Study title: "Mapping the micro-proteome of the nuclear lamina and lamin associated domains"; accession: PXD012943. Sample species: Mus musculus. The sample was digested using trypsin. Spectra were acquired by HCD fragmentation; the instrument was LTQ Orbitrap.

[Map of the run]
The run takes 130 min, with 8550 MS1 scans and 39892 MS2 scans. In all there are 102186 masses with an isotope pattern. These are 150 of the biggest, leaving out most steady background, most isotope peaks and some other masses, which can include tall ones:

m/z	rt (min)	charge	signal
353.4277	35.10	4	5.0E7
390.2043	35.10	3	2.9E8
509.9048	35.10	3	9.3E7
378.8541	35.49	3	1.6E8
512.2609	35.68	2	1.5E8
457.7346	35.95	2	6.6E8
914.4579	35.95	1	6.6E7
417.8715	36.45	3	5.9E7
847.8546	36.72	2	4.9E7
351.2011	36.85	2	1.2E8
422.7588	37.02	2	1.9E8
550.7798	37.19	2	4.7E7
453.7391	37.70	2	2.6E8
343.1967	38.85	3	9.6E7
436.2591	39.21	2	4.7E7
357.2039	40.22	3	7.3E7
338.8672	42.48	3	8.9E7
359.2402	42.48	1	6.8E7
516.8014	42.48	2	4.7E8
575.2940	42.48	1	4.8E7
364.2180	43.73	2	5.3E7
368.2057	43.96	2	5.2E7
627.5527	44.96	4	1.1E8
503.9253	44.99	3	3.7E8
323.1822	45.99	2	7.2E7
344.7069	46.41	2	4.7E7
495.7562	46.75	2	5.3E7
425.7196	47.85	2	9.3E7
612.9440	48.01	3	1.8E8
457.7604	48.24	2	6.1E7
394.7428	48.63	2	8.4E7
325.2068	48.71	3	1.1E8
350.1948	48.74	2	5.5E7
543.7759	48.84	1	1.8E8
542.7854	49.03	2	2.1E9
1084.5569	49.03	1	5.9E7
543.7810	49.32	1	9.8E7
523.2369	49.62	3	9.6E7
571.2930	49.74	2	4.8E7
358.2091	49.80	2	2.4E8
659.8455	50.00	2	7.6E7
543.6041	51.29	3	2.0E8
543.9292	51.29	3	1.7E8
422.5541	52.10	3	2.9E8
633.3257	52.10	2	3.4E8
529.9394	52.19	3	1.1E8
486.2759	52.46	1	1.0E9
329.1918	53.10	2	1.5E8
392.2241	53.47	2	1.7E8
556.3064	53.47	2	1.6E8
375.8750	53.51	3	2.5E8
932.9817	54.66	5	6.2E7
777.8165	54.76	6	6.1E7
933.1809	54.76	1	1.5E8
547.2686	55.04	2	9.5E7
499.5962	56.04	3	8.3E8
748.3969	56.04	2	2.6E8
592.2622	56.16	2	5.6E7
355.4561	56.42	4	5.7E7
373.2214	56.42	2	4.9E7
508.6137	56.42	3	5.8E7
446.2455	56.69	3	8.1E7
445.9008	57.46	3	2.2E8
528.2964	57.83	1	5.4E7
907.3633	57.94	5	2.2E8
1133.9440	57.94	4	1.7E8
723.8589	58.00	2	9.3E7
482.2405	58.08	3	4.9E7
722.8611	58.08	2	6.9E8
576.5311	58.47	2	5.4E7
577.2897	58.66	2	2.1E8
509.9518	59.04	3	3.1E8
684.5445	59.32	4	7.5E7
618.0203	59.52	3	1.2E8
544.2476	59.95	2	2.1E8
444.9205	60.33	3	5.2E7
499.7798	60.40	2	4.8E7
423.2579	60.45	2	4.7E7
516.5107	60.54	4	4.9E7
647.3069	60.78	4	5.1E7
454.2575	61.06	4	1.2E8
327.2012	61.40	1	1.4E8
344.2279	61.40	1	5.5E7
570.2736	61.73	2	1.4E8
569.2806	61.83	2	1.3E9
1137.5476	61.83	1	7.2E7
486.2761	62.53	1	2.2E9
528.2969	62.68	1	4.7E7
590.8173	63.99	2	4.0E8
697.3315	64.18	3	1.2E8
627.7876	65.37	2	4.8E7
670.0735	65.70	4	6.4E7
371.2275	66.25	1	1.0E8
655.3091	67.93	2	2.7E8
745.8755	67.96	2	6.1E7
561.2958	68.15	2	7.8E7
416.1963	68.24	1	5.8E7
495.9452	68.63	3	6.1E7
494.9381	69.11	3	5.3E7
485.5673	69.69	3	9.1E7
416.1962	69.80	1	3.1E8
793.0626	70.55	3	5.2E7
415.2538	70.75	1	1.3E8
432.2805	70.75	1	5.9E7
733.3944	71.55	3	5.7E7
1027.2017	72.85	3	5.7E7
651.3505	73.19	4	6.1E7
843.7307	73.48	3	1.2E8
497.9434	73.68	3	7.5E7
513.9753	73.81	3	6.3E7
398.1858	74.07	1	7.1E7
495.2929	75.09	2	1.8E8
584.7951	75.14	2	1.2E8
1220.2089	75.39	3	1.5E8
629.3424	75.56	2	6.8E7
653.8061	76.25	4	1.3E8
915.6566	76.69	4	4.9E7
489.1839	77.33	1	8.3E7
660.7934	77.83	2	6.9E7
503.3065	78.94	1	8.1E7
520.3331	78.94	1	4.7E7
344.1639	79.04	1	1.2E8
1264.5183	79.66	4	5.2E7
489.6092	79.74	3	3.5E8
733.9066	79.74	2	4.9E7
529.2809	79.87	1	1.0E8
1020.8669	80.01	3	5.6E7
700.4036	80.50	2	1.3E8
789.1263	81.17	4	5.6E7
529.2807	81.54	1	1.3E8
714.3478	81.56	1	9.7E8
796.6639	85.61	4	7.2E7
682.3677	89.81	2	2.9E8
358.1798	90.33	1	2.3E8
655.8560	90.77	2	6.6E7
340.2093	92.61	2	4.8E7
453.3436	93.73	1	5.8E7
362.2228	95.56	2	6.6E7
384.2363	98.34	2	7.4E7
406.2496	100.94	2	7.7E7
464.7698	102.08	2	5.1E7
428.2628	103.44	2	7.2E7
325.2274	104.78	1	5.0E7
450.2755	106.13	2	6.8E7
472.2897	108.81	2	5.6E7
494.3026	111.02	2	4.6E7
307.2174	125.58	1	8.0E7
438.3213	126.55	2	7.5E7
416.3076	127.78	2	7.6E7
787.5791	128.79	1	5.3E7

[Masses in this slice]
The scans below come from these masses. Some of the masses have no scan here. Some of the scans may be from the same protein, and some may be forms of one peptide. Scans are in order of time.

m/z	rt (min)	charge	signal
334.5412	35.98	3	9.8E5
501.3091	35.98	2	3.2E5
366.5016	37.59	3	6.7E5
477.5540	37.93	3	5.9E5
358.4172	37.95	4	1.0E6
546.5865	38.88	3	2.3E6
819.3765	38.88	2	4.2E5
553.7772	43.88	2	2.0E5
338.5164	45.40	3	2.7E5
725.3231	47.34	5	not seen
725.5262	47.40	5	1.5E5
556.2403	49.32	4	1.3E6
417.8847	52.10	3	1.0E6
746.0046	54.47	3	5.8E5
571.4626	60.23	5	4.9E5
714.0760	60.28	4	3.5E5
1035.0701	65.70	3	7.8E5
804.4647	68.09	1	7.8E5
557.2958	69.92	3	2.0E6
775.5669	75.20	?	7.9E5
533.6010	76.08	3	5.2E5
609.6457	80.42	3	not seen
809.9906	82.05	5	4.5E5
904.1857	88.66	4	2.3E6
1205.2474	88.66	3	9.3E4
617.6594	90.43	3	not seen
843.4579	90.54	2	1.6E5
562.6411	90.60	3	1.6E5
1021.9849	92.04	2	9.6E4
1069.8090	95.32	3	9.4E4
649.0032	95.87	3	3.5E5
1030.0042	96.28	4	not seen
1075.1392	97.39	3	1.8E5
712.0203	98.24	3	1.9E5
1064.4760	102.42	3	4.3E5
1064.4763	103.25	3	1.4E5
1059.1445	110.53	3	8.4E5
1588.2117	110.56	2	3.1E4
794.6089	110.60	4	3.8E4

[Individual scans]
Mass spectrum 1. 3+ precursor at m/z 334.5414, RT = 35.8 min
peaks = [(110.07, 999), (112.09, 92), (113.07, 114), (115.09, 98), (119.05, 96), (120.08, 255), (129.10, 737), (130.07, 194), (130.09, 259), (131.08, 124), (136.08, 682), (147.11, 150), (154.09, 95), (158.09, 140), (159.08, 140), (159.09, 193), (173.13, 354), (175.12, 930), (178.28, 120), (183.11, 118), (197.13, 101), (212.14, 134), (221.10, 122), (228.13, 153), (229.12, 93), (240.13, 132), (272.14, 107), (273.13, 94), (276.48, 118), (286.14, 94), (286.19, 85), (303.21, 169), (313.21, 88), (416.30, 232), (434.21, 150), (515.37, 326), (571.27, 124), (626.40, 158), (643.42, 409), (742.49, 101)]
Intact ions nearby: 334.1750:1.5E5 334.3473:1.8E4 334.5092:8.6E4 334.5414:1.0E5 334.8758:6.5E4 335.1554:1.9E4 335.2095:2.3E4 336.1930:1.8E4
Likeliest peptide: TGTVQVLKR
Probability: 99%
Source protein: Microtubule-actin cross-linking factor 1, isoforms 6/7 (Macf1, Q69ZZ9)
Fragment annotation: 175.12 = y1 | 303.21 = y2 | 416.30 = y3 | 515.37 = y4 | 643.42 = y5 | 742.49 = y6 | 159.08 = b2 | 158.09 = y1-NH3 | 286.19 = y2-NH3 | 626.40 = y5-NH3 | 131.08 = a2 | 112.09 = imm. R-NH3

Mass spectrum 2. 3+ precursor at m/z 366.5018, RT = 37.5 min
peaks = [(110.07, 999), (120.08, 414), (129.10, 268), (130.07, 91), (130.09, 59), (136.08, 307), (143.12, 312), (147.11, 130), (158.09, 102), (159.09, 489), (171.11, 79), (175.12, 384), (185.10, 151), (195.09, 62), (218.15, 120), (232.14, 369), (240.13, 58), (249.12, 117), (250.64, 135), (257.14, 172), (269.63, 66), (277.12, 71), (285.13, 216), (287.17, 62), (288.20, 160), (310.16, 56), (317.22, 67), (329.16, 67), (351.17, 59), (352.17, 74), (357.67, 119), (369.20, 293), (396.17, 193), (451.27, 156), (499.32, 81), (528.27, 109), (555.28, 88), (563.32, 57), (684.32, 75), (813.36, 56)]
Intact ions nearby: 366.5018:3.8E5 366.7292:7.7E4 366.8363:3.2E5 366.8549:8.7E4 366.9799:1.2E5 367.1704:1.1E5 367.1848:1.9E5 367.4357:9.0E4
Likeliest peptide: HFEEWHGR
Probability: 99%
Source protein: Paired amphipathic helix protein Sin3b (Sin3b, Q62141)
Fragment annotation: 175.12 = y1 | 232.14 = y2 | 369.20 = y3 | 185.10 = y3^2 | 555.28 = y4 | 684.32 = y5 | 813.36 = y6 | 285.13 = b2 | 158.09 = y1-NH3 | 352.17 = y3-NH3 | 269.63 = y4-NH3^2 | 396.17 = b3-H2O | 257.14 = a2 | 195.09 = int. HG | 249.12 = int. FE-CO | 277.12 = int. FE | 110.07 = imm. H | 120.08 = imm. F | 159.09 = imm. W

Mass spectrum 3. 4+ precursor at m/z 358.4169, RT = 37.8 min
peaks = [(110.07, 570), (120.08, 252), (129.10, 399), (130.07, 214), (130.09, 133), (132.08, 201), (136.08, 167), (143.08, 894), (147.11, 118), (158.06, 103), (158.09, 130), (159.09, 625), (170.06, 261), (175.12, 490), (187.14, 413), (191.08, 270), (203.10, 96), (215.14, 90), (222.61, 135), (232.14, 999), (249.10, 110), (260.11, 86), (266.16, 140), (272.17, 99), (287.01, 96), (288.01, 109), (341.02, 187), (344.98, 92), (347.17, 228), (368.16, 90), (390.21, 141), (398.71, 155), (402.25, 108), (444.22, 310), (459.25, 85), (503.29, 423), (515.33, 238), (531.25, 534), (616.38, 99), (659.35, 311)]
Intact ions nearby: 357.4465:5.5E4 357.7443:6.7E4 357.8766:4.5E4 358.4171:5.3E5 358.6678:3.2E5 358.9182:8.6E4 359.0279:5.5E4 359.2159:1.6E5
Likeliest peptide: SMWTEHKSPDGR
Probability: 99%
Source protein: Pre-mRNA-processing factor 40 homolog A (Prpf40a, Q9R1C7)
Fragment annotation: 175.12 = y1 | 232.14 = y2 | 347.17 = y3 | 444.22 = y4 | 222.61 = y4^2 | 531.25 = y5 | 659.35 = y6 | 398.71 = y7^2 | 158.09 = y1-NH3 | 191.08 = a2 | 266.16 = int. HK | 368.16 = int. TEH | 110.07 = imm. H | 159.09 = imm. W

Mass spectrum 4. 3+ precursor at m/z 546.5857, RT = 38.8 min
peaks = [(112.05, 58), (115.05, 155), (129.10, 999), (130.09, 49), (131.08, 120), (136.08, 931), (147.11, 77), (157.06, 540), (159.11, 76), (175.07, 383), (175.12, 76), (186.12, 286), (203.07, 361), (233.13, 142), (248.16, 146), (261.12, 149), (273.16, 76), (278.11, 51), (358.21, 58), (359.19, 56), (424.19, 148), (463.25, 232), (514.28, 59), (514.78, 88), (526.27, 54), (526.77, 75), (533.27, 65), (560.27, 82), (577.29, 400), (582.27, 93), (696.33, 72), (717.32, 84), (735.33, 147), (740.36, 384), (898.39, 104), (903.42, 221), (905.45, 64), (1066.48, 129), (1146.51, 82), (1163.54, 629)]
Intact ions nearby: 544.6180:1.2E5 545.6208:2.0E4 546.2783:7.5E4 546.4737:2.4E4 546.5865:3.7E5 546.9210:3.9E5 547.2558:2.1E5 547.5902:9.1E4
Likeliest peptide: SDSGKPYYYNSQTK
Probability: 99%
Source protein: Pre-mRNA-processing factor 40 homolog A (Prpf40a, Q9R1C7)
Fragment annotation: 147.11 = y1 | 248.16 = y2 | 463.25 = y4 | 577.29 = y5 | 740.36 = y6 | 903.42 = y7 | 1066.48 = y8 | 1163.54 = y9 | 582.27 = y9^2 | 203.07 = b2 | 735.33 = b7 | 898.39 = b8 | 129.10 = y1-H2O | 130.09 = y1-NH3 | 358.21 = y3-H2O | 359.19 = y3-NH3 | 560.27 = y5-NH3 | 1146.51 = y9-NH3 | 717.32 = b7-H2O | 175.07 = a2 | 186.12 = int. GK | 233.13 = int. PY-CO | 261.12 = int. PY | 273.16 = int. SGK | 278.11 = int. YN | 424.19 = int. PYY | 136.08 = imm. Y

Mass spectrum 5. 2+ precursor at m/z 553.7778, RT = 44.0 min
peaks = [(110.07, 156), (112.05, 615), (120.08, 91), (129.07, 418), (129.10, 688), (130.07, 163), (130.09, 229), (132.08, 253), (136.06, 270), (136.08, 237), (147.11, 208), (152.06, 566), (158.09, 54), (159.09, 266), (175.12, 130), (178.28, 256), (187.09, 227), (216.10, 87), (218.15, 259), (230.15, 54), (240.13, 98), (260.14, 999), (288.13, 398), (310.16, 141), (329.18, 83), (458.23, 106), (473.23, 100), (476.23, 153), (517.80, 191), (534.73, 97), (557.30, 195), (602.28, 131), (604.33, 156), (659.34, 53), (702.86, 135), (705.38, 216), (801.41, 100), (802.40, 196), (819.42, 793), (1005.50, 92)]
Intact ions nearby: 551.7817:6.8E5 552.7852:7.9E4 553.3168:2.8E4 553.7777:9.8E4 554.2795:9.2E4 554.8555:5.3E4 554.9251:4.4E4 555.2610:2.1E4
Likeliest peptide: TWNTKEEAK
Probability: 99%
Source protein: Pre-mRNA-processing factor 40 homolog A (Prpf40a, Q9R1C7)
Fragment annotation: 147.11 = y1 | 218.15 = y2 | 476.23 = y4 | 604.33 = y5 | 705.38 = y6 | 819.42 = y7 | 1005.50 = y8 | 288.13 = b2 | 129.10 = y1-H2O | 130.09 = y1-NH3 | 329.18 = y3-H2O | 458.23 = y4-H2O | 801.41 = y7-H2O | 802.40 = y7-NH3 | 260.14 = a2 | 216.10 = int. NT | 230.15 = int. TK | 473.23 = int. NTKE | 159.09 = imm. W

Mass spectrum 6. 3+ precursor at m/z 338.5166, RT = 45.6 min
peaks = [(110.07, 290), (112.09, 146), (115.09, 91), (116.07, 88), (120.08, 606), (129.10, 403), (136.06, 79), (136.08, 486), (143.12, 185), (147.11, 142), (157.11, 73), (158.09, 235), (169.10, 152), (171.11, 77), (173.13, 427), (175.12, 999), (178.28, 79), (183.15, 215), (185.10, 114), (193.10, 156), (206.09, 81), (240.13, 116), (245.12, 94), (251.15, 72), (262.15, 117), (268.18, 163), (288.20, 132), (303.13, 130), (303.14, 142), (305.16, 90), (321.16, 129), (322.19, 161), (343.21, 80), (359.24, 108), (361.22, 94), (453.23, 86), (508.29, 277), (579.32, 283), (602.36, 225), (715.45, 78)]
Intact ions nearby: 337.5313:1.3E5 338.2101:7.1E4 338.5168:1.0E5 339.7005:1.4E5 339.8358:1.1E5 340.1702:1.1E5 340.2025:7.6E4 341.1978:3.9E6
Likeliest peptide: KRFEMFR
Probability: 95%
Source protein: Cellular tumor antigen p53 (Tp53, P02340)
Fragment annotation: 175.12 = y1 | 322.19 = y2 | 453.23 = y3 | 157.11 = y1-H2O | 158.09 = y1-NH3 | 305.16 = y2-NH3 | 268.18 = b2-NH3 | 112.09 = imm. R-NH3 | 120.08 = imm. F

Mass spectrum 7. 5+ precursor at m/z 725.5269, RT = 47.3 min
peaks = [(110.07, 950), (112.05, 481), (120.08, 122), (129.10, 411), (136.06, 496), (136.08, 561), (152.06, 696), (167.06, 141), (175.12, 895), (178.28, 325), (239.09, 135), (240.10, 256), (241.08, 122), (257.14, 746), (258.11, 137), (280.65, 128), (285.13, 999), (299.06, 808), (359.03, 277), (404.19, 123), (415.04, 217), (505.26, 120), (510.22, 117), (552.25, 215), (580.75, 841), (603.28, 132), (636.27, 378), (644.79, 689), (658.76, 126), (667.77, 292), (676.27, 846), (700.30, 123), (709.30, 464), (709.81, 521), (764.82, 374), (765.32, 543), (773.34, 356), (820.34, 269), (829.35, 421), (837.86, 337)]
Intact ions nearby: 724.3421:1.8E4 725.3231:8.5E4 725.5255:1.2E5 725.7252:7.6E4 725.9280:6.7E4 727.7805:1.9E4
Likeliest peptide: HFYTFTNEHHKETYIEQEQGENANDRNDR with an M+1 precursor
Probability: 90%
Source protein: Exosome complex exonuclease RRP44 (Dis3, Q9CSH3)
Fragment annotation: 175.12 = y1 | 404.19 = y3 | 280.65 = y4^2 | 552.25 = y9^2 | 580.75 = y10^2 | 644.79 = y11^2 | 709.30 = y12^2 | 773.34 = y13^2 | 837.86 = y14^2 | 285.13 = b2 | 636.27 = y11-NH3^2 | 700.30 = y12-H2O^2 | 764.82 = y13-NH3^2 | 829.35 = y14-NH3^2 | 257.14 = a2 | 240.10 = int. EQ-H2O | 258.11 = int. EQ | 110.07 = imm. H | 120.08 = imm. F | 136.08 = imm. Y | 709.81 = y12^2 13C | 765.32 = y13-NH3^2 13C

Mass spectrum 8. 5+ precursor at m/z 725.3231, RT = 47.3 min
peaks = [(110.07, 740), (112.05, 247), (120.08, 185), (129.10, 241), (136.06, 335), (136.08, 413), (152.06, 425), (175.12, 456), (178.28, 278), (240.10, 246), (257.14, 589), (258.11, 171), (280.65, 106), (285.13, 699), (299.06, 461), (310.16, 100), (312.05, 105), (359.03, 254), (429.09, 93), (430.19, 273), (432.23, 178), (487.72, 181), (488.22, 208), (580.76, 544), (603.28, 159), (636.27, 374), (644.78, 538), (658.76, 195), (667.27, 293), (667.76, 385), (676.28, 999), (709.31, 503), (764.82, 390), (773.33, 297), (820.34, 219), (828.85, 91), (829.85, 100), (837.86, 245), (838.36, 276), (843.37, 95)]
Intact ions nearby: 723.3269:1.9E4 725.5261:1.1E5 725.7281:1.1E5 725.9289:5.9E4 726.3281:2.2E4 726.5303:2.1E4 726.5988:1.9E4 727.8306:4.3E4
Likeliest peptide: HFYTFTNEHHKETYIEQEQGENANDRNDR
Probability: 90%
Source protein: Exosome complex exonuclease RRP44 (Dis3, Q9CSH3)
Fragment annotation: 175.12 = y1 | 280.65 = y4^2 | 487.72 = y8^2 | 580.76 = y10^2 | 644.78 = y11^2 | 430.19 = y11^3 | 709.31 = y12^2 | 773.33 = y13^2 | 837.86 = y14^2 | 285.13 = b2 | 843.37 = y7-NH3 | 636.27 = y11-NH3^2 | 764.82 = y13-NH3^2 | 828.85 = y14-H2O^2 | 257.14 = a2 | 240.10 = int. EQ-H2O | 258.11 = int. EQ | 110.07 = imm. H | 120.08 = imm. F | 136.08 = imm. Y | 488.22 = y8^2 13C | 838.36 = y14^2 13C

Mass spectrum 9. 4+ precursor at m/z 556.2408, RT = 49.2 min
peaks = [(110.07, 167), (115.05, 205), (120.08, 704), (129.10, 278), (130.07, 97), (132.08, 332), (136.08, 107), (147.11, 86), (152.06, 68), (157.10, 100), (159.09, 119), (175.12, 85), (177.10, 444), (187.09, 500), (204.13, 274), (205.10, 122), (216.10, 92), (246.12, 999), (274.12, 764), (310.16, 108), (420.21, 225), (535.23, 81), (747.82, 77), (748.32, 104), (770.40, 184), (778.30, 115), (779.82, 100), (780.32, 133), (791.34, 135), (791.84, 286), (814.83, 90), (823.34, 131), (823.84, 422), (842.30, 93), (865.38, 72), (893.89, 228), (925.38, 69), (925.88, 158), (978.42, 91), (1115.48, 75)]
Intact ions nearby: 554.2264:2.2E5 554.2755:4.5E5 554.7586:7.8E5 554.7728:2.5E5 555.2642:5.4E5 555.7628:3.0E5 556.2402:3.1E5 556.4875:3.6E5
Likeliest peptide: SWVGFSGGQHHTVC[+57.0215]M[+15.9949]DSEGK
Probability: 90%
Source protein: Regulator of chromosome condensation (Rcc1, Q8VE37)
Fragment annotation: 147.11 = y1 | 204.13 = y2 | 420.21 = y4 | 535.23 = y5 | 842.30 = y7 | 779.82 = y14^2 | 823.34 = y15^2 | 925.38 = y17^2 | 274.12 = b2 | 129.10 = y1-H2O | 778.30 = y7-CH4SO | 978.42 = y9-CH4SO | 1115.48 = y10-CH4SO | 747.82 = y14-CH4SO^2 | 791.34 = y15-CH4SO^2 | 814.83 = y15-NH3^2 | 246.12 = a2 | 115.05 = int. GG | 157.10 = int. VG | 177.10 = int. GF-CO | 205.10 = int. GF | 110.07 = imm. H | 120.08 = imm. F | 159.09 = imm. W | 748.32 = y14-CH4SO^2 13C | 780.32 = y14^2 13C

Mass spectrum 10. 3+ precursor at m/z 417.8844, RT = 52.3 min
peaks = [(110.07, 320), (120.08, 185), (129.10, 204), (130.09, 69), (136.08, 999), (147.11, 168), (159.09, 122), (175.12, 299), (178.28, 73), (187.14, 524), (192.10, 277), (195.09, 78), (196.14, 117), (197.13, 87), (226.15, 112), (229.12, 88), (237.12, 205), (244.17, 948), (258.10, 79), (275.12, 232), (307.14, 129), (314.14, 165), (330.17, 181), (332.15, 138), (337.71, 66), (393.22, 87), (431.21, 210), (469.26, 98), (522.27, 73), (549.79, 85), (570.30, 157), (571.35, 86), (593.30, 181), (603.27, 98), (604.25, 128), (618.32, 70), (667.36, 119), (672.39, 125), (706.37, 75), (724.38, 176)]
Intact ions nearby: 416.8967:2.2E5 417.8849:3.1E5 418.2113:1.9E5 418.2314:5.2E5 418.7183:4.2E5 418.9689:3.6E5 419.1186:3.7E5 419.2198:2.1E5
Likeliest peptide: HHGVPGPTFFR
Probability: 99%
Source protein: Leucine zipper putative tumor suppressor 2 (Lzts2, Q91YU6)
Fragment annotation: 175.12 = y1 | 469.26 = y3 | 570.30 = y4 | 667.36 = y5 | 724.38 = y6 | 275.12 = b2 | 332.15 = b3 | 431.21 = b4 | 706.37 = y6-H2O | 314.14 = b3-H2O | 110.07 = imm. H | 120.08 = imm. F

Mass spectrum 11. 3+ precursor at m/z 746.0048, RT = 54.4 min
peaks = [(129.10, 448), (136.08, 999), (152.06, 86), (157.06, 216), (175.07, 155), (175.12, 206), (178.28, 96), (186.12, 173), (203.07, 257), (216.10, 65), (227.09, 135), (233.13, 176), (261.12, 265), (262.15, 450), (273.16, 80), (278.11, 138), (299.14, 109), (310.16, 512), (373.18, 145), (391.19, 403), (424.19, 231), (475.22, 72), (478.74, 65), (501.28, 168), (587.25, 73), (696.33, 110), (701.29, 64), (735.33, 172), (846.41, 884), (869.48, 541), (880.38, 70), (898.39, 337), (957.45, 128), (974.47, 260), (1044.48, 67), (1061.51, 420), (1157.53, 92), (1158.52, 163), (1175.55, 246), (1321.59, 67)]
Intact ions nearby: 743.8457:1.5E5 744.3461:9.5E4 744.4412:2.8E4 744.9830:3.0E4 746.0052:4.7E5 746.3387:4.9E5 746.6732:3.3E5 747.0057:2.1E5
Relative to scan 4, this peptide measures about 598.26 Da heavier. Recurring here: scan 4's b2, b7 and b8. Shifted by that mass: that scan's y2 to 846.41 (y5 here), y4 to 1061.51 (y7 here), y5 to 1175.55 (y8 here).
Likeliest peptide: SDSGKPYYYNSQTK[+226.0776]ESR
Probability: 90%
Source protein: Pre-mRNA-processing factor 40 homolog A (Prpf40a, Q9R1C7)
Fragment annotation: 175.12 = y1 | 262.15 = y2 | 391.19 = y3 | 373.18 = y4^2 | 846.41 = y5 | 974.47 = y6 | 1061.51 = y7 | 1175.55 = y8 | 203.07 = b2 | 475.22 = b5 | 735.33 = b7 | 898.39 = b8 | 957.45 = y6-NH3 | 478.74 = y6-H2O^2 | 1044.48 = y7-NH3 | 1157.53 = y8-H2O | 1158.52 = y8-NH3 | 1321.59 = y9-NH3 | 880.38 = b8-H2O | 175.07 = a2 | 186.12 = int. GK | 216.10 = int. SQ | 233.13 = int. PY-CO | 261.12 = int. PY | 273.16 = int. SGK | 278.11 = int. YN | 424.19 = int. PYY | 587.25 = int. PYYY | 701.29 = int. PYYYN | 136.08 = imm. Y

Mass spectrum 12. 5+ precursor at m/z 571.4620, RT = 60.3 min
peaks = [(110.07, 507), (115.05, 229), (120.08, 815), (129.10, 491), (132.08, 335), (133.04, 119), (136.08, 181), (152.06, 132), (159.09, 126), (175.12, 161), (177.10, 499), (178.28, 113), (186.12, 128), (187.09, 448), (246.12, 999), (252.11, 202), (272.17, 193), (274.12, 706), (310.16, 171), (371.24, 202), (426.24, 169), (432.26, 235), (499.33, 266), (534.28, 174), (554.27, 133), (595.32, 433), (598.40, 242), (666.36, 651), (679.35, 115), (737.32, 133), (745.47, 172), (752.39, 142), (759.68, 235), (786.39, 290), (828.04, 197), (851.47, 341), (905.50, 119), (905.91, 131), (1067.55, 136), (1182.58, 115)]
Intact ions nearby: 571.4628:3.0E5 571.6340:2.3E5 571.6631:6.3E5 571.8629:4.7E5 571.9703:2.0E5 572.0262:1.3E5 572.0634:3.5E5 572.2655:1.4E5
Likeliest peptide: SWVGFSGGQHHTVC[+57.0215]MDSEGKAYSLGR
Probability: 90%
Source protein: Regulator of chromosome condensation (Rcc1, Q8VE37)
Fragment annotation: 175.12 = y1 | 432.26 = y4 | 595.32 = y5 | 666.36 = y6 | 851.47 = y8 | 426.24 = y8^2 | 1067.55 = y10 | 534.28 = y10^2 | 1182.58 = y11 | 737.32 = y13^2 | 905.91 = y16^2 | 759.68 = y21^3 | 274.12 = b2 | 246.12 = a2 | 115.05 = int. GG | 186.12 = int. GK | 110.07 = imm. H | 120.08 = imm. F | 133.04 = imm. C(cam) | 136.08 = imm. Y | 159.09 = imm. W
Probably co-isolated: HNLSLNEC[+57.0215]FVKVPR (3+), giving 252.11 = b2 | 272.17 = y2 | 371.24 = y3 | 499.33 = y4 | 598.40 = y5 | 679.35 = b6 | 745.47 = y6 | 905.50 = y7

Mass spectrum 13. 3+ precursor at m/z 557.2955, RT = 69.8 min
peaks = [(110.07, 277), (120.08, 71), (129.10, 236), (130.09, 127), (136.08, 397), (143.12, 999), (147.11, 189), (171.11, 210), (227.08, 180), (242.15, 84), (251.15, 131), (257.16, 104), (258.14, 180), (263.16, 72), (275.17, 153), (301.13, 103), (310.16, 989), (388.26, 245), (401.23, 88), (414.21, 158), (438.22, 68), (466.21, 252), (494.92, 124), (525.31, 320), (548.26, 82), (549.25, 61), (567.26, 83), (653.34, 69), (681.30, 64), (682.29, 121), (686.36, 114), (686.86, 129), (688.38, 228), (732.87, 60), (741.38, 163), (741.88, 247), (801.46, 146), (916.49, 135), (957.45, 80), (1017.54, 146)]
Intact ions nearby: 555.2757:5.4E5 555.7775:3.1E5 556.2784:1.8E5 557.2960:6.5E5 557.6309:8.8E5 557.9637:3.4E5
Likeliest peptide: GLQK[+226.0776]TDLYHLQK
Probability: 90%
Source protein: Origin recognition complex subunit 3 (Orc3, Q9JK30)
Fragment annotation: 147.11 = y1 | 275.17 = y2 | 388.26 = y3 | 525.31 = y4 | 263.16 = y4^2 | 688.38 = y5 | 801.46 = y6 | 401.23 = y6^2 | 916.49 = y7 | 1017.54 = y8 | 686.36 = y9^2 | 171.11 = b2 | 653.34 = b4 | 129.10 = y1-H2O | 130.09 = y1-NH3 | 257.16 = y2-H2O | 258.14 = y2-NH3 | 741.38 = y10-H2O^2 | 741.88 = y10-NH3^2 | 143.12 = a2 | 242.15 = int. LQ | 251.15 = int. HL | 301.13 = int. YH | 414.21 = int. LYH | 110.07 = imm. H | 136.08 = imm. Y | 686.86 = y9^2 13C

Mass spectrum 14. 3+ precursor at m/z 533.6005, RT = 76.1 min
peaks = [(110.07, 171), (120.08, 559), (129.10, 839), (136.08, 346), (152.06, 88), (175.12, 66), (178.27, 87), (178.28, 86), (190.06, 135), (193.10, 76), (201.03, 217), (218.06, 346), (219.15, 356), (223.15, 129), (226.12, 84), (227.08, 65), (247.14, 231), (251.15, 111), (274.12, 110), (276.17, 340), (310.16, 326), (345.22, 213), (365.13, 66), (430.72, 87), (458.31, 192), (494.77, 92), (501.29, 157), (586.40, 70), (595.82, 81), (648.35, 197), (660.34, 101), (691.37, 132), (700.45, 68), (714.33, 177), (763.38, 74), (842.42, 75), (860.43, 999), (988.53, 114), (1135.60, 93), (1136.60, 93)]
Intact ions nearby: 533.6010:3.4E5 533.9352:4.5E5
Likeliest peptide: GC[+57.0215]FVFKPDFK[+226.0776]K
Probability: 90%
Source protein: Origin recognition complex subunit 3 (Orc3, Q9JK30)
Fragment annotation: 501.29 = y2 | 648.35 = y3 | 763.38 = y4 | 860.43 = y5 | 430.72 = y5^2 | 988.53 = y6 | 494.77 = y6^2 | 1135.60 = y7 | 691.37 = y9^2 | 218.06 = b2 | 365.13 = b3 | 129.10 = y1-H2O | 842.42 = y5-H2O | 190.06 = a2 | 219.15 = int. FV-CO | 247.14 = int. FV | 276.17 = int. FK | 714.33 = int. PDFK[+226.0776] | 120.08 = imm. F | 1136.60 = y7 13C

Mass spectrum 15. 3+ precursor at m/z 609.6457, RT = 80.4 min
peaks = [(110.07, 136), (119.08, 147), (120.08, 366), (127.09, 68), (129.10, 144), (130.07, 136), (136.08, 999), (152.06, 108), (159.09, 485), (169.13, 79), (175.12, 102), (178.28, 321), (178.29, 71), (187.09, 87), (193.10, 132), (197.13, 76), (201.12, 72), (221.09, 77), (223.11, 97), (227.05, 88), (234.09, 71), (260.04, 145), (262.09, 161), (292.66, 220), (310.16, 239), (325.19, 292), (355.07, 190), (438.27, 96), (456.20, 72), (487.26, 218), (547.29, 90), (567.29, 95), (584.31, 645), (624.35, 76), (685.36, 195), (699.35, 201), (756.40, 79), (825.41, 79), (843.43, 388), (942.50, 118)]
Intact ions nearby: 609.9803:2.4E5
Likeliest peptide: TC[+57.0215]PVQLWVSATPPAGSR
Probability: 99%
Source protein: Cellular tumor antigen p53 (Tp53, P02340)
Fragment annotation: 175.12 = y1 | 487.26 = y5 | 584.31 = y6 | 292.66 = y6^2 | 685.36 = y7 | 756.40 = y8 | 843.43 = y9 | 942.50 = y10 | 262.09 = b2 | 699.35 = b6 | 567.29 = y6-NH3 | 825.41 = y9-H2O | 234.09 = a2 | 169.13 = int. PV-CO | 197.13 = int. PV | 325.19 = int. PVQ | 438.27 = int. PVQL | 624.35 = int. PVQLW | 159.09 = imm. W

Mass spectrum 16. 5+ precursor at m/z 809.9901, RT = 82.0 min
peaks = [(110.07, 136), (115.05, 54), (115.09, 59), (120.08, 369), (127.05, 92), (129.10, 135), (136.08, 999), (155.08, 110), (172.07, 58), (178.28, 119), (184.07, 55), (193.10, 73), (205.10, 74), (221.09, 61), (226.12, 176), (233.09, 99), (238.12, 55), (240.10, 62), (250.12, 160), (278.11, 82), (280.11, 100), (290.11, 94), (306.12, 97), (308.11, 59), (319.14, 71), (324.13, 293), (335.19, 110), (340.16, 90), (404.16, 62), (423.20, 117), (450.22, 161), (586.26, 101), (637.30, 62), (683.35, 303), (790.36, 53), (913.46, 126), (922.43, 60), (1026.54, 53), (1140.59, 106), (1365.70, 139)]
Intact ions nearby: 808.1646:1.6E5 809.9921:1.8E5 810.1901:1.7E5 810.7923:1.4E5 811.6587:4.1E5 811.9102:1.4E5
Likeliest peptide: EGHVYGFGLSNYHQLGTPGTGSC[+57.0215]FIPQNLTSFKN[+0.9840]STK with an M+1 precursor
Probability: 90%
Source protein: Regulator of chromosome condensation (Rcc1, Q8VE37)
Fragment annotation: 335.19 = y3 | 450.22 = y4 | 913.46 = y8 | 1026.54 = y9 | 1140.59 = y10 | 1365.70 = y12 | 683.35 = y12^2 | 324.13 = b3 | 423.20 = b4 | 586.26 = b5 | 790.36 = b7 | 129.10 = y1-H2O | 306.12 = b3-H2O | 922.43 = b17-NH3^2 | 155.08 = int. PG | 193.10 = int. YG-CO | 205.10 = int. GF | 221.09 = int. YG | 226.12 = int. PQ | 250.12 = int. NY-CO | 278.11 = int. NY | 280.11 = int. C[+57.0215]F-CO | 308.11 = int. C[+57.0215]F | 340.16 = int. PQN | 110.07 = imm. H | 120.08 = imm. F | 136.08 = imm. Y

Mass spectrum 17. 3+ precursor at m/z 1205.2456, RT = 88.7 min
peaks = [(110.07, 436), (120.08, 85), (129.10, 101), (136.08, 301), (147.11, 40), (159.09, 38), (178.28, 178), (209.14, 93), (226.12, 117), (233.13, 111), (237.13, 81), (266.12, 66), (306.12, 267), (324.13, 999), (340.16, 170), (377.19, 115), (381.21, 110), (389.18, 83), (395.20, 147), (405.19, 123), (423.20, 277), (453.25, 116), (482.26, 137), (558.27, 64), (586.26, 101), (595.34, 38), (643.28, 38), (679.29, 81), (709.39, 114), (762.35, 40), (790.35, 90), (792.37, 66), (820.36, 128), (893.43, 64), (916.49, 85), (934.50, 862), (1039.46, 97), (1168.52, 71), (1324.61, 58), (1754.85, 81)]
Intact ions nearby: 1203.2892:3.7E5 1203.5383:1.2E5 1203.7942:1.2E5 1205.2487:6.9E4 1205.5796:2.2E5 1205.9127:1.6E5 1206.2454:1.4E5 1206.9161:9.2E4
Likeliest peptide: EGHVYGFGLSNYHQLGTPGTGSC[+57.0215]FIPQNLTSFK
Probability: 90%
Source protein: Regulator of chromosome condensation (Rcc1, Q8VE37)
Fragment annotation: 147.11 = y1 | 381.21 = y3 | 482.26 = y4 | 595.34 = y5 | 709.39 = y6 | 934.50 = y8 | 324.13 = b3 | 423.20 = b4 | 586.26 = b5 | 643.28 = b6 | 790.35 = b7 | 129.10 = y1-H2O | 916.49 = y8-H2O | 306.12 = b3-H2O | 405.19 = b4-H2O | 395.20 = a4 | 558.27 = a5 | 762.35 = a7 | 209.14 = int. HV-CO | 226.12 = int. PQ | 237.13 = int. HV | 266.12 = int. HQ | 340.16 = int. PQN | 453.25 = int. IPQN | 110.07 = imm. H | 120.08 = imm. F | 136.08 = imm. Y

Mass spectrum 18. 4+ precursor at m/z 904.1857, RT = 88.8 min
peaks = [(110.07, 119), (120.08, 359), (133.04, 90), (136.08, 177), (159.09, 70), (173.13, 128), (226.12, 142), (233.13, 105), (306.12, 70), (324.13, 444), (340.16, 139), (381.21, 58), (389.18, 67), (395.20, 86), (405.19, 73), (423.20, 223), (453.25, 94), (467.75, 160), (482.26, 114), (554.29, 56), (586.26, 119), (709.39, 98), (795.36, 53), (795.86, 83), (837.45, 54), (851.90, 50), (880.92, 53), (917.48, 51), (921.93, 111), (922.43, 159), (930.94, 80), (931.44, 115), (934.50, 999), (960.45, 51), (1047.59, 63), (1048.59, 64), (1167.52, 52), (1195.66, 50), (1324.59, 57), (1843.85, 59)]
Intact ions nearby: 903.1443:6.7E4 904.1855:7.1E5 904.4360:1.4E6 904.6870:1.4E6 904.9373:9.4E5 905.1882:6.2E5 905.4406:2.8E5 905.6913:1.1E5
The same neutral mass as scan 17, at another charge and at about the same time. The peaks in common include that scan's b3, b4, b5, y3, y4, y6 and y8.
Likeliest peptide: EGHVYGFGLSNYHQLGTPGTGSC[+57.0215]FIPQNLTSFK
Probability: 90%
Source protein: Regulator of chromosome condensation (Rcc1, Q8VE37)
Fragment annotation: 381.21 = y3 | 482.26 = y4 | 709.39 = y6 | 837.45 = y7 | 934.50 = y8 | 467.75 = y8^2 | 1047.59 = y9 | 324.13 = b3 | 423.20 = b4 | 586.26 = b5 | 960.45 = b9 | 1324.59 = b12 | 795.36 = b14^2 | 851.90 = b15^2 | 930.94 = b17^2 | 917.48 = y8-NH3 | 306.12 = b3-H2O | 405.19 = b4-H2O | 1843.85 = b17-NH3 | 921.93 = b17-H2O^2 | 922.43 = b17-NH3^2 | 395.20 = a4 | 226.12 = int. PQ | 340.16 = int. PQN | 453.25 = int. IPQN | 554.29 = int. PQNLT | 110.07 = imm. H | 120.08 = imm. F | 133.04 = imm. C(cam) | 136.08 = imm. Y | 795.86 = b14^2 13C | 931.44 = b17^2 13C | 1048.59 = y9 13C

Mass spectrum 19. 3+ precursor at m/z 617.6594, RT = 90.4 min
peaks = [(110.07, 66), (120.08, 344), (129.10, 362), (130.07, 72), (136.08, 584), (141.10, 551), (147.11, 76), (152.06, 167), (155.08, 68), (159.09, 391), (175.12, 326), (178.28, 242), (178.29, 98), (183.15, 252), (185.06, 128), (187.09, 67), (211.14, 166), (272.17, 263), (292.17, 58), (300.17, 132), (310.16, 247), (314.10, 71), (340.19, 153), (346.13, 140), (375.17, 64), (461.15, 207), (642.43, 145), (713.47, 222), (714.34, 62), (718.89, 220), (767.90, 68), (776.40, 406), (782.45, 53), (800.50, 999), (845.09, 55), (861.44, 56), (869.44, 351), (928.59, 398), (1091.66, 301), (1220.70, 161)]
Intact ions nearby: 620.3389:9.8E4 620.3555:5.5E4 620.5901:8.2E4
Likeliest peptide: IWDSEEYKSALQLLR
Probability: 99%
Source protein: Origin recognition complex subunit 3 (Orc3, Q9JK30)
Fragment annotation: 175.12 = y1 | 642.43 = y5 | 713.47 = y6 | 800.50 = y7 | 928.59 = y8 | 1091.66 = y9 | 1220.70 = y10 | 718.89 = y12^2 | 776.40 = y13^2 | 869.44 = y14^2 | 300.17 = b2 | 272.17 = a2 | 292.17 = int. YK | 346.13 = int. SEE | 461.15 = int. DSEE | 136.08 = imm. Y | 159.09 = imm. W

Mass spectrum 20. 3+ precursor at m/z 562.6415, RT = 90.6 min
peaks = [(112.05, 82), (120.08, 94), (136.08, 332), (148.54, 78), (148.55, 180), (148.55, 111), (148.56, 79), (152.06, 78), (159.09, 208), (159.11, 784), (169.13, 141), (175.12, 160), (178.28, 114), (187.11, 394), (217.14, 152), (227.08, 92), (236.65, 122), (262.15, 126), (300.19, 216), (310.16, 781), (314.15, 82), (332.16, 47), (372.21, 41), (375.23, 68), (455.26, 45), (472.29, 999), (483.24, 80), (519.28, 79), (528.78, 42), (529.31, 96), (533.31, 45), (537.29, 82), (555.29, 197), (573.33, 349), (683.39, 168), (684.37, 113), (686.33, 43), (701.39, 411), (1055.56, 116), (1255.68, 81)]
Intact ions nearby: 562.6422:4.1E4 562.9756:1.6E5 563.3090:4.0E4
Likeliest peptide: SVLMSLK[+226.0776]QTPLSR
Probability: 90%
Source protein: Clathrin light chain B (Cltb, Q6IRU5)
Fragment annotation: 175.12 = y1 | 262.15 = y2 | 375.23 = y3 | 472.29 = y4 | 236.65 = y4^2 | 573.33 = y5 | 701.39 = y6 | 1055.56 = y7 | 1255.68 = y9 | 187.11 = b2 | 300.19 = b3 | 455.26 = y4-NH3 | 683.39 = y6-H2O | 684.37 = y6-NH3 | 519.28 = y7-H2O^2 | 159.11 = a2 | 314.15 = int. LMS-H2O | 332.16 = int. LMS | 483.24 = int. K[+226.0776]Q | 686.33 = int. MSLK[+226.0776]

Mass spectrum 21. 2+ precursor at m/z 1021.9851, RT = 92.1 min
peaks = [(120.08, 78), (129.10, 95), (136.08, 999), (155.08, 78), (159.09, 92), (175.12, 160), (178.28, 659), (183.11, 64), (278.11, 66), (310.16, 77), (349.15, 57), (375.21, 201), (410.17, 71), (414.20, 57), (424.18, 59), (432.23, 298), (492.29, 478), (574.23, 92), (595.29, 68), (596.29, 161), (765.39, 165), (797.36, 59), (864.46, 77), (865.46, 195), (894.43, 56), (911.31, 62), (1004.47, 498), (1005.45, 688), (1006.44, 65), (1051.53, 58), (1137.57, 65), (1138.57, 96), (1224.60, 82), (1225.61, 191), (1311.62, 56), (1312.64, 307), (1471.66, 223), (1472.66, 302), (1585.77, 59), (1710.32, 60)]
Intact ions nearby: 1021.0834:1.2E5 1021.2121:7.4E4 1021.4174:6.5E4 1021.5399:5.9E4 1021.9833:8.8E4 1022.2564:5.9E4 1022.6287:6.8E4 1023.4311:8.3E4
Likeliest peptide: LSGSNLC[+57.0215]SSSWVSADGFLR
Probability: 90%
Source protein: Pre-mRNA-processing factor 40 homolog A (Prpf40a, Q9R1C7)
Fragment annotation: 175.12 = y1 | 492.29 = y4 | 765.39 = y7 | 864.46 = y8 | 1137.57 = y10 | 1224.60 = y11 | 1311.62 = y12 | 1471.66 = y13 | 183.11 = b2-H2O | 120.08 = imm. F | 159.09 = imm. W | 1472.66 = y13 13C

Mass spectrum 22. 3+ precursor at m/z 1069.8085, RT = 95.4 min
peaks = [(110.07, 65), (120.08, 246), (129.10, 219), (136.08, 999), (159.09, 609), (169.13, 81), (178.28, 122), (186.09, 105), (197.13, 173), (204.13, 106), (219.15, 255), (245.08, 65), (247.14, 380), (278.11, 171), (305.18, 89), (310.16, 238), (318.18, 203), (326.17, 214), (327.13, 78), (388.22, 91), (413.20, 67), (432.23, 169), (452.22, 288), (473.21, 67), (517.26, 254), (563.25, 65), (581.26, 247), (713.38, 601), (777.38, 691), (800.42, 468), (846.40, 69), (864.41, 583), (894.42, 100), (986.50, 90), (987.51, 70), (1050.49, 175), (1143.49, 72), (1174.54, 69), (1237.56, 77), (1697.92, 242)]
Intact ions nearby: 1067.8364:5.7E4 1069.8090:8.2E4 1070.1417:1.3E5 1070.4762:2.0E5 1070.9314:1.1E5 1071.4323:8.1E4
Likeliest peptide: VFAWGM[+15.9949]GTNYQLGTGQDEDAWSPVEM[+15.9949]TGK
Probability: 90%
Source protein: Regulator of chromosome condensation (Rcc1, Q8VE37)
Fragment annotation: 204.13 = y2 | 305.18 = y3 | 452.22 = y4 | 581.26 = y5 | 777.38 = y7 | 864.41 = y8 | 1050.49 = y9 | 247.14 = b2 | 318.18 = b3 | 1143.49 = b10 | 129.10 = y1-H2O | 388.22 = y4-CH4SO | 517.26 = y5-CH4SO | 563.25 = y5-H2O | 713.38 = y7-CH4SO | 800.42 = y8-CH4SO | 846.40 = y8-H2O | 986.50 = y9-CH4SO | 219.15 = a2 | 169.13 = int. PV-CO | 186.09 = int. GQ | 197.13 = int. PV | 245.08 = int. DE | 278.11 = int. NY | 326.17 = int. PVE | 413.20 = int. SPVE | 473.21 = int. PVEM[+15.9949] | 120.08 = imm. F | 136.08 = imm. Y | 159.09 = imm. W

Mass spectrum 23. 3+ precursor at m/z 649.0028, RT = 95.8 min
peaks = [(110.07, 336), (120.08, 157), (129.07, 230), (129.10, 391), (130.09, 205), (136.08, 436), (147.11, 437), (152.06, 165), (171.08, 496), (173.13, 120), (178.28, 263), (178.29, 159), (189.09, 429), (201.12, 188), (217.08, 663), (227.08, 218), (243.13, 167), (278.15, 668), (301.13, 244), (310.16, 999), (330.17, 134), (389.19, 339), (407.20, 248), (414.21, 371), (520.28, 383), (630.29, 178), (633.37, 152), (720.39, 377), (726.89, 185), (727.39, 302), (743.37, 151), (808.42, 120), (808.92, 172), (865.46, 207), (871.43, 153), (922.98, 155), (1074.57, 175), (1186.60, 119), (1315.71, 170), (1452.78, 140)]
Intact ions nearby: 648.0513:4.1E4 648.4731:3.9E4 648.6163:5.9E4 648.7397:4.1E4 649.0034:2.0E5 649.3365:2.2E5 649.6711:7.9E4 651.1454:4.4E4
Likeliest peptide: TDLYHLQK[+226.0776]SLLEMK
Probability: 90%
Source protein: Origin recognition complex subunit 3 (Orc3, Q9JK30)
Fragment annotation: 147.11 = y1 | 278.15 = y2 | 407.20 = y3 | 520.28 = y4 | 633.37 = y5 | 720.39 = y6 | 1074.57 = y7 | 1315.71 = y9 | 1452.78 = y10 | 726.89 = y10^2 | 808.42 = y11^2 | 217.08 = b2 | 330.17 = b3 | 630.29 = b5 | 743.37 = b6 | 871.43 = b7 | 129.10 = y1-H2O | 130.09 = y1-NH3 | 389.19 = y3-H2O | 189.09 = a2 | 173.13 = int. SL-CO | 201.12 = int. SL | 243.13 = int. LE | 301.13 = int. YH | 414.21 = int. LYH | 110.07 = imm. H | 136.08 = imm. Y | 727.39 = y10^2 13C | 808.92 = y11^2 13C

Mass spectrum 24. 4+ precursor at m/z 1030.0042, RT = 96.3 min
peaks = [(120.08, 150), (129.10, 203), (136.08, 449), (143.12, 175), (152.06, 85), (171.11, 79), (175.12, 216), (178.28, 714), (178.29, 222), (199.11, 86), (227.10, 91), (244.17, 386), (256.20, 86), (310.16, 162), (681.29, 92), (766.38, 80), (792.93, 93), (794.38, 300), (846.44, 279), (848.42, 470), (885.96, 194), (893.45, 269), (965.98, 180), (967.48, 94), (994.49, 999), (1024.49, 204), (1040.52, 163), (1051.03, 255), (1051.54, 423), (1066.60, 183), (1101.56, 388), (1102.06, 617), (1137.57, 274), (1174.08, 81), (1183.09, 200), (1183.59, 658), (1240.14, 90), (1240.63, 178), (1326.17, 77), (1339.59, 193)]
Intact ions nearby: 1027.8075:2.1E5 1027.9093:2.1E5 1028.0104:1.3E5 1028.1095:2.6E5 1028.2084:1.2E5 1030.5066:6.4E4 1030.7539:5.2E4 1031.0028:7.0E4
Likeliest peptide: VASGNDHLVMLTNDGDLYTLGC[+57.0215]GEQGQLGRVPELFANR
Probability: 90%
Source protein: Regulator of chromosome condensation (Rcc1, Q8VE37)
Fragment annotation: 175.12 = y1 | 846.44 = y7 | 792.93 = y14^2 | 885.96 = y16^2 | 965.98 = y17^2 | 994.49 = y18^2 | 1051.03 = y19^2 | 1101.56 = y20^2 | 1183.09 = y21^2 | 171.11 = b2 | 681.29 = b7 | 794.38 = b8 | 893.45 = b9 | 1024.49 = b10 | 1137.57 = b11 | 1174.08 = y21-H2O^2 | 143.12 = a2 | 766.38 = a8 | 199.11 = int. PE-CO | 227.10 = int. PE | 120.08 = imm. F | 136.08 = imm. Y | 1051.54 = y19^2 13C | 1102.06 = y20^2 13C

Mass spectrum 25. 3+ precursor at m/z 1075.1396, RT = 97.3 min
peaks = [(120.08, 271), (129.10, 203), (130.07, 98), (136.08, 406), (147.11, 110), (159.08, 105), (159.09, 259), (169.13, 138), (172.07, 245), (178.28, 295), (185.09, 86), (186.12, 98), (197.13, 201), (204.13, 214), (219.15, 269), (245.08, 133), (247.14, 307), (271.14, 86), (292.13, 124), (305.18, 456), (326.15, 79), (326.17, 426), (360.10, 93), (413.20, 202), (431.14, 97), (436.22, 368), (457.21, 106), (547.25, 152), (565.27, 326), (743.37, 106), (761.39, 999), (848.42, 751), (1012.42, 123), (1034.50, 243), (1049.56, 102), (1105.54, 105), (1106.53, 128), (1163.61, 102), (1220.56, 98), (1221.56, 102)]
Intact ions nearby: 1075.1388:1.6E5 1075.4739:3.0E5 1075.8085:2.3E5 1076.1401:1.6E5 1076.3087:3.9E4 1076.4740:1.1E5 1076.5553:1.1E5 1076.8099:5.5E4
Likeliest peptide: VFAW[+31.9898]GM[+15.9949]GTNYQLGTGQDEDAWSPVEMTGK
Probability: 35%
Could also be: none of these 65%
Source protein: Regulator of chromosome condensation (Rcc1, Q8VE37), if the peptide is right
Fragment annotation: 147.11 = y1 | 204.13 = y2 | 305.18 = y3 | 436.22 = y4 | 565.27 = y5 | 761.39 = y7 | 848.42 = y8 | 1034.50 = y9 | 1105.54 = y10 | 1220.56 = y11 | 247.14 = b2 | 1012.42 = b9 | 129.10 = y1-H2O | 186.12 = y2-H2O | 547.25 = y5-H2O | 743.37 = y7-H2O | 219.15 = a2 | 159.08 = int. GT | 169.13 = int. PV-CO | 185.09 = int. SP | 197.13 = int. PV | 245.08 = int. DE | 292.13 = int. YQ | 326.17 = int. PVE | 360.10 = int. DED | 413.20 = int. SPVE | 431.14 = int. DEDA | 457.21 = int. PVEM | 120.08 = imm. F | 136.08 = imm. Y | 159.09 = imm. W | 1106.53 = y10 13C | 1221.56 = y11 13C

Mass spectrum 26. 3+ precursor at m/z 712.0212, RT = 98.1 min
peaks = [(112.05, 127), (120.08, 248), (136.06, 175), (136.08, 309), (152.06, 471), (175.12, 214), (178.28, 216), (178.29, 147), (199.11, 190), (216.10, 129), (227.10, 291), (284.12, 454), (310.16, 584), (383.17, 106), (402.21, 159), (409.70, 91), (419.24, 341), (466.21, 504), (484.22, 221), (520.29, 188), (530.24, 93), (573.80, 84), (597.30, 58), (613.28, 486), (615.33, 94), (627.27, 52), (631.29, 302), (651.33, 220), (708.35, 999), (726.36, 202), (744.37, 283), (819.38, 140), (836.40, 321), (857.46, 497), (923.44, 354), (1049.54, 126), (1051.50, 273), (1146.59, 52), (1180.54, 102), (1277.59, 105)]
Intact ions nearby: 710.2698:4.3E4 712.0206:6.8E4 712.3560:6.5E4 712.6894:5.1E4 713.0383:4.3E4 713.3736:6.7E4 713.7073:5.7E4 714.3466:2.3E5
Likeliest peptide: EK[+226.0776]FILPEGASQGMTPFR
Probability: 90%
Source protein: Microtubule-actin cross-linking factor 1, isoforms 6/7 (Macf1, Q69ZZ9)
Fragment annotation: 175.12 = y1 | 419.24 = y3 | 520.29 = y4 | 651.33 = y5 | 708.35 = y6 | 836.40 = y7 | 923.44 = y8 | 1051.50 = y10 | 1180.54 = y11 | 1277.59 = y12 | 484.22 = b2 | 631.29 = b3 | 744.37 = b4 | 857.46 = b5 | 402.21 = y3-NH3 | 819.38 = y7-NH3 | 409.70 = y7-H2O^2 | 466.21 = b2-H2O | 613.28 = b3-H2O | 726.36 = b4-H2O | 597.30 = b9-H2O^2 | 199.11 = int. TP | 216.10 = int. SQ | 227.10 = int. PE | 284.12 = int. PEG | 615.33 = int. K[+226.0776]FI | 120.08 = imm. F

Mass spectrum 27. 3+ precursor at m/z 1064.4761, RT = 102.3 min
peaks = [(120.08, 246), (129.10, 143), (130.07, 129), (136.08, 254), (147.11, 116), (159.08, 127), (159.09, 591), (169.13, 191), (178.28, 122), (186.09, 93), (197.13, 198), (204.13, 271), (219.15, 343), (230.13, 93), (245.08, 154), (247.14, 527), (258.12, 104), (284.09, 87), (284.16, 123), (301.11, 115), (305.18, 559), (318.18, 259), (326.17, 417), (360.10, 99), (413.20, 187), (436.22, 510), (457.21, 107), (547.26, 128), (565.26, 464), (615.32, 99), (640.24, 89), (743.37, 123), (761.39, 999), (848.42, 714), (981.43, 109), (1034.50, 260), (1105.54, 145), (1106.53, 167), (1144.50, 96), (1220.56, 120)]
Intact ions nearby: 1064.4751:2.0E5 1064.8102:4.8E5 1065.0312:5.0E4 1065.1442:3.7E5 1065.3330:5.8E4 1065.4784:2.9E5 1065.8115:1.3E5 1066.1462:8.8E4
Compared with scan 22, this peptide measures about 16.00 Da lighter. Recurring here: scan 22's b2, b3, y2 and y3. Shifted by that mass: that scan's y4 to 436.22, y5 to 565.26, y7 to 761.39, y8 to 848.42, y9 to 1034.50.
Likeliest peptide: VFAWGM[+15.9949]GTNYQLGTGQDEDAWSPVEMTGK
Probability: 90%
Source protein: Regulator of chromosome condensation (Rcc1, Q8VE37)
Fragment annotation: 147.11 = y1 | 204.13 = y2 | 305.18 = y3 | 436.22 = y4 | 565.26 = y5 | 761.39 = y7 | 848.42 = y8 | 1034.50 = y9 | 1105.54 = y10 | 1220.56 = y11 | 247.14 = b2 | 318.18 = b3 | 129.10 = y1-H2O | 547.26 = y5-H2O | 743.37 = y7-H2O | 219.15 = a2 | 159.08 = int. GT | 169.13 = int. PV-CO | 186.09 = int. GQ | 197.13 = int. PV | 230.13 = int. AW-CO | 245.08 = int. DE | 258.12 = int. AW | 284.16 = int. SPV | 301.11 = int. GQD | 326.17 = int. PVE | 360.10 = int. DED | 413.20 = int. SPVE | 457.21 = int. PVEM | 120.08 = imm. F | 136.08 = imm. Y | 159.09 = imm. W | 1106.53 = y10 13C

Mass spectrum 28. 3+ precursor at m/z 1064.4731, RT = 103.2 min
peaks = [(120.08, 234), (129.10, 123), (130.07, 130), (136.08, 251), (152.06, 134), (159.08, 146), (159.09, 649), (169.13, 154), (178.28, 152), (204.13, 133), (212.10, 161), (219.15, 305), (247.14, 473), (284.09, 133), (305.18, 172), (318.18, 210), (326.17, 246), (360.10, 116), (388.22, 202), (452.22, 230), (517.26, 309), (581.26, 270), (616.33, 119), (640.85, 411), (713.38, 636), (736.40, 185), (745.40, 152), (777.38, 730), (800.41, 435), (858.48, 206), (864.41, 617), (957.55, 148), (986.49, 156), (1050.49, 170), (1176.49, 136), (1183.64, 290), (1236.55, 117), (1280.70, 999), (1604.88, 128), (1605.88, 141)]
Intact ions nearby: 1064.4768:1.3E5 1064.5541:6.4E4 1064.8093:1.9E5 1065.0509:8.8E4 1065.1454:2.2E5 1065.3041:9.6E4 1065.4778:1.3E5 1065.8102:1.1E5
The same precursor as scan 27. A modification may sit on another residue here, which would move the fragments between the two sites. Shared peaks include scan 27's b2, b3, y2 and y3.
Likeliest peptide: VFAWGMGTNYQLGTGQDEDAWSPVEM[+15.9949]TGK
Probability: 90%
Source protein: Regulator of chromosome condensation (Rcc1, Q8VE37)
Fragment annotation: 204.13 = y2 | 305.18 = y3 | 452.22 = y4 | 581.26 = y5 | 777.38 = y7 | 864.41 = y8 | 1050.49 = y9 | 1236.55 = y11 | 247.14 = b2 | 318.18 = b3 | 129.10 = y1-H2O | 388.22 = y4-CH4SO | 517.26 = y5-CH4SO | 616.33 = y6-CH4SO | 713.38 = y7-CH4SO | 800.41 = y8-CH4SO | 986.49 = y9-CH4SO | 219.15 = a2 | 159.08 = int. GT | 326.17 = int. PVE | 360.10 = int. DED | 120.08 = imm. F | 136.08 = imm. Y | 159.09 = imm. W

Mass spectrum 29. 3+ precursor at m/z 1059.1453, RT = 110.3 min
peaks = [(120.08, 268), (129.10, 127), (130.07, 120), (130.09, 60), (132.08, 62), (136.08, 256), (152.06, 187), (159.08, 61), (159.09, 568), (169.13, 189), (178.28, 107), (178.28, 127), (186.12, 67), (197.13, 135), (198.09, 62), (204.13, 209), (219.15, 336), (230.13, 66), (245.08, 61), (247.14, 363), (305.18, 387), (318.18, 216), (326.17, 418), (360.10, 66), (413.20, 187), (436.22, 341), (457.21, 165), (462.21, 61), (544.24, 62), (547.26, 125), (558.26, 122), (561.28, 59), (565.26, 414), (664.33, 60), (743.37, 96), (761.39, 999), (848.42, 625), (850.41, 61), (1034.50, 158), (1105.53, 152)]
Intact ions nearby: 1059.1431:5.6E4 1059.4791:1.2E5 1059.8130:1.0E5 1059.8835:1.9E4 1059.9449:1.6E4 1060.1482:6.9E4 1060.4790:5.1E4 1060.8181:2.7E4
Against scan 28, this peptide measures about 15.98 Da lighter. The peaks in common include scan 28's b2, b3, y2 and y3. Shifted by that mass: that scan's y5 to 565.26, y7 to 761.39, y8 to 848.42, y9 to 1034.50.
Likeliest peptide: VFAWGMGTNYQLGTGQDEDAWSPVEMTGK
Probability: 90%
Source protein: Regulator of chromosome condensation (Rcc1, Q8VE37)
Fragment annotation: 204.13 = y2 | 305.18 = y3 | 436.22 = y4 | 565.26 = y5 | 664.33 = y6 | 761.39 = y7 | 848.42 = y8 | 1034.50 = y9 | 1105.53 = y10 | 247.14 = b2 | 318.18 = b3 | 561.28 = b5 | 129.10 = y1-H2O | 130.09 = y1-NH3 | 186.12 = y2-H2O | 547.26 = y5-H2O | 743.37 = y7-H2O | 219.15 = a2 | 159.08 = int. GT | 169.13 = int. PV-CO | 197.13 = int. PV | 245.08 = int. DE | 326.17 = int. PVE | 360.10 = int. DED | 413.20 = int. SPVE | 457.21 = int. PVEM | 462.21 = int. FAWG | 558.26 = int. PVEMT | 120.08 = imm. F | 136.08 = imm. Y | 159.09 = imm. W

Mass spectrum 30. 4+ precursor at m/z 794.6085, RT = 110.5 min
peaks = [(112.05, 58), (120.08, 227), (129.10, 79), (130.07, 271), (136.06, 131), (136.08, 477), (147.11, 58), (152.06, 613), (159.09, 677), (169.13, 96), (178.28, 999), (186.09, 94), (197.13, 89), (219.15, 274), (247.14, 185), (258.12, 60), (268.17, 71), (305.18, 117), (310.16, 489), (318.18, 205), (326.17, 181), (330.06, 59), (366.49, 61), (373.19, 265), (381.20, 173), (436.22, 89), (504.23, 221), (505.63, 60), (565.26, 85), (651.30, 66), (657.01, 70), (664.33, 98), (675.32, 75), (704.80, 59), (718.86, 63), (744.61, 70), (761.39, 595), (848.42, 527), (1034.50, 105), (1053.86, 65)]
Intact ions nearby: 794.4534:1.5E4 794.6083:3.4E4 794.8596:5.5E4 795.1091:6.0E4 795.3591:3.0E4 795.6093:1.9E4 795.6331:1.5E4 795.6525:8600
The same neutral mass as scan 29, at another charge and at about the same time. Shared peaks include that scan's b3, y3, y4, y5, y6, y7, y8 and y9.
Likeliest peptide: VFAWGMGTNYQLGTGQDEDAWSPVEMTGK
Probability: 90%
Source protein: Regulator of chromosome condensation (Rcc1, Q8VE37)
Fragment annotation: 147.11 = y1 | 305.18 = y3 | 436.22 = y4 | 565.26 = y5 | 664.33 = y6 | 761.39 = y7 | 381.20 = y7^2 | 848.42 = y8 | 1034.50 = y9 | 247.14 = b2 | 318.18 = b3 | 129.10 = y1-H2O | 219.15 = a2 | 169.13 = int. PV-CO | 186.09 = int. GQ | 197.13 = int. PV | 258.12 = int. AW | 326.17 = int. PVE | 120.08 = imm. F | 136.08 = imm. Y | 159.09 = imm. W

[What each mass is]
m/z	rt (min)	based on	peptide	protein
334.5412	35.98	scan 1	TGTVQVLKR	Macf1
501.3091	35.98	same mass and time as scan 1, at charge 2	TGTVQVLKR	Macf1
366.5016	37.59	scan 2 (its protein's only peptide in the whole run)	HFEEWHGR	Sin3b (rests on one peptide)
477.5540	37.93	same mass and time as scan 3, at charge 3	SMWTEHKSPDGR	Prpf40a
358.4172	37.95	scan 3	SMWTEHKSPDGR	Prpf40a
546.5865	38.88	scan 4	SDSGKPYYYNSQTK	Prpf40a
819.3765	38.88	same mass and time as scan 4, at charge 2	SDSGKPYYYNSQTK	Prpf40a
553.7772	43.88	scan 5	TWNTKEEAK	Prpf40a
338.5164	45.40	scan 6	KRFEMFR	Tp53
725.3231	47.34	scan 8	HFYTFTNEHHKETYIEQEQGENANDRNDR	Dis3
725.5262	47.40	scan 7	HFYTFTNEHHKETYIEQEQGENANDRNDR with an M+1 precursor	Dis3
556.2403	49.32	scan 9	SWVGFSGGQHHTVC[+57.0215]M[+15.9949]DSEGK	Rcc1
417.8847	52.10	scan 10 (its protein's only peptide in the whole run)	HHGVPGPTFFR	Lzts2 (rests on one peptide)
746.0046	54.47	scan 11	SDSGKPYYYNSQTK[+226.0776]ESR	Prpf40a
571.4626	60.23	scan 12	SWVGFSGGQHHTVC[+57.0215]MDSEGKAYSLGR	Rcc1
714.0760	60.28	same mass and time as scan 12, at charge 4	SWVGFSGGQHHTVC[+57.0215]MDSEGKAYSLGR	Rcc1
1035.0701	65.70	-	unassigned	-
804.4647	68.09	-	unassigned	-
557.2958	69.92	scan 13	GLQK[+226.0776]TDLYHLQK	Orc3
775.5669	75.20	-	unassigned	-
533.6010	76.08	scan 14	GC[+57.0215]FVFKPDFK[+226.0776]K	Orc3
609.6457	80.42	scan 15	TC[+57.0215]PVQLWVSATPPAGSR	Tp53
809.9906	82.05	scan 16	EGHVYGFGLSNYHQLGTPGTGSC[+57.0215]FIPQNLTSFKN[+0.9840]STK with an M+1 precursor	Rcc1
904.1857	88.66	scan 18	EGHVYGFGLSNYHQLGTPGTGSC[+57.0215]FIPQNLTSFK	Rcc1
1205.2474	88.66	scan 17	EGHVYGFGLSNYHQLGTPGTGSC[+57.0215]FIPQNLTSFK	Rcc1
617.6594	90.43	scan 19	IWDSEEYKSALQLLR	Orc3
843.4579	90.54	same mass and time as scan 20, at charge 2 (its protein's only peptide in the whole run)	SVLMSLK[+226.0776]QTPLSR	Cltb (rests on one peptide)
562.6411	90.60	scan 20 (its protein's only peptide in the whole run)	SVLMSLK[+226.0776]QTPLSR	Cltb (rests on one peptide)
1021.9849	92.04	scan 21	LSGSNLC[+57.0215]SSSWVSADGFLR	Prpf40a
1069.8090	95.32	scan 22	VFAWGM[+15.9949]GTNYQLGTGQDEDAWSPVEM[+15.9949]TGK	Rcc1
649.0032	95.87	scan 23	TDLYHLQK[+226.0776]SLLEMK	Orc3
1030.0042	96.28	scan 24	VASGNDHLVMLTNDGDLYTLGC[+57.0215]GEQGQLGRVPELFANR	Rcc1
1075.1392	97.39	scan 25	VFAW[+31.9898]GM[+15.9949]GTNYQLGTGQDEDAWSPVEMTGK (only a guess)	Rcc1, if the peptide is right
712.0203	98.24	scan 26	EK[+226.0776]FILPEGASQGMTPFR	Macf1
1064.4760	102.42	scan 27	VFAWGM[+15.9949]GTNYQLGTGQDEDAWSPVEMTGK	Rcc1
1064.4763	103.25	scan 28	VFAWGMGTNYQLGTGQDEDAWSPVEM[+15.9949]TGK	Rcc1
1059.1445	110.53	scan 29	VFAWGMGTNYQLGTGQDEDAWSPVEMTGK	Rcc1
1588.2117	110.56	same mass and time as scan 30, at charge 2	VFAWGMGTNYQLGTGQDEDAWSPVEMTGK	Rcc1
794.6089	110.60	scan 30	VFAWGMGTNYQLGTGQDEDAWSPVEMTGK	Rcc1

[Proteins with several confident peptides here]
- Scans 1 and 26: 2 peptides of Microtubule-actin cross-linking factor 1, isoforms 6/7 (Macf1, Q69ZZ9). These scans cover residues 2632-2640 and 3117-3133 of its 3305 residues.
- Scans 3, 4, 5, 11 and 21: 5 peptides of Pre-mRNA-processing factor 40 homolog A (Prpf40a, Q9R1C7). These scans cover residues 33-51, 144-155, 192-208 and 385-393 of its 953 residues.
- Scans 6 and 15: 2 peptides of Cellular tumor antigen p53 (Tp53, P02340). These scans cover residues 137-153 and 333-339 of its 390 residues.
- Scans 9, 12, 16, 17, 18, 22, 24, 27, 28, 29 and 30: 6 peptides of Regulator of chromosome condensation (Rcc1, Q8VE37). These scans cover residues 177-214, 258-320 and 366-394 of its 421 residues. Scan 25 may belong here too.
- Scans 13, 14, 19 and 23: 4 peptides of Origin recognition complex subunit 3 (Orc3, Q9JK30). These scans cover residues 16-26, 453-467 and 527-544 of its 715 residues.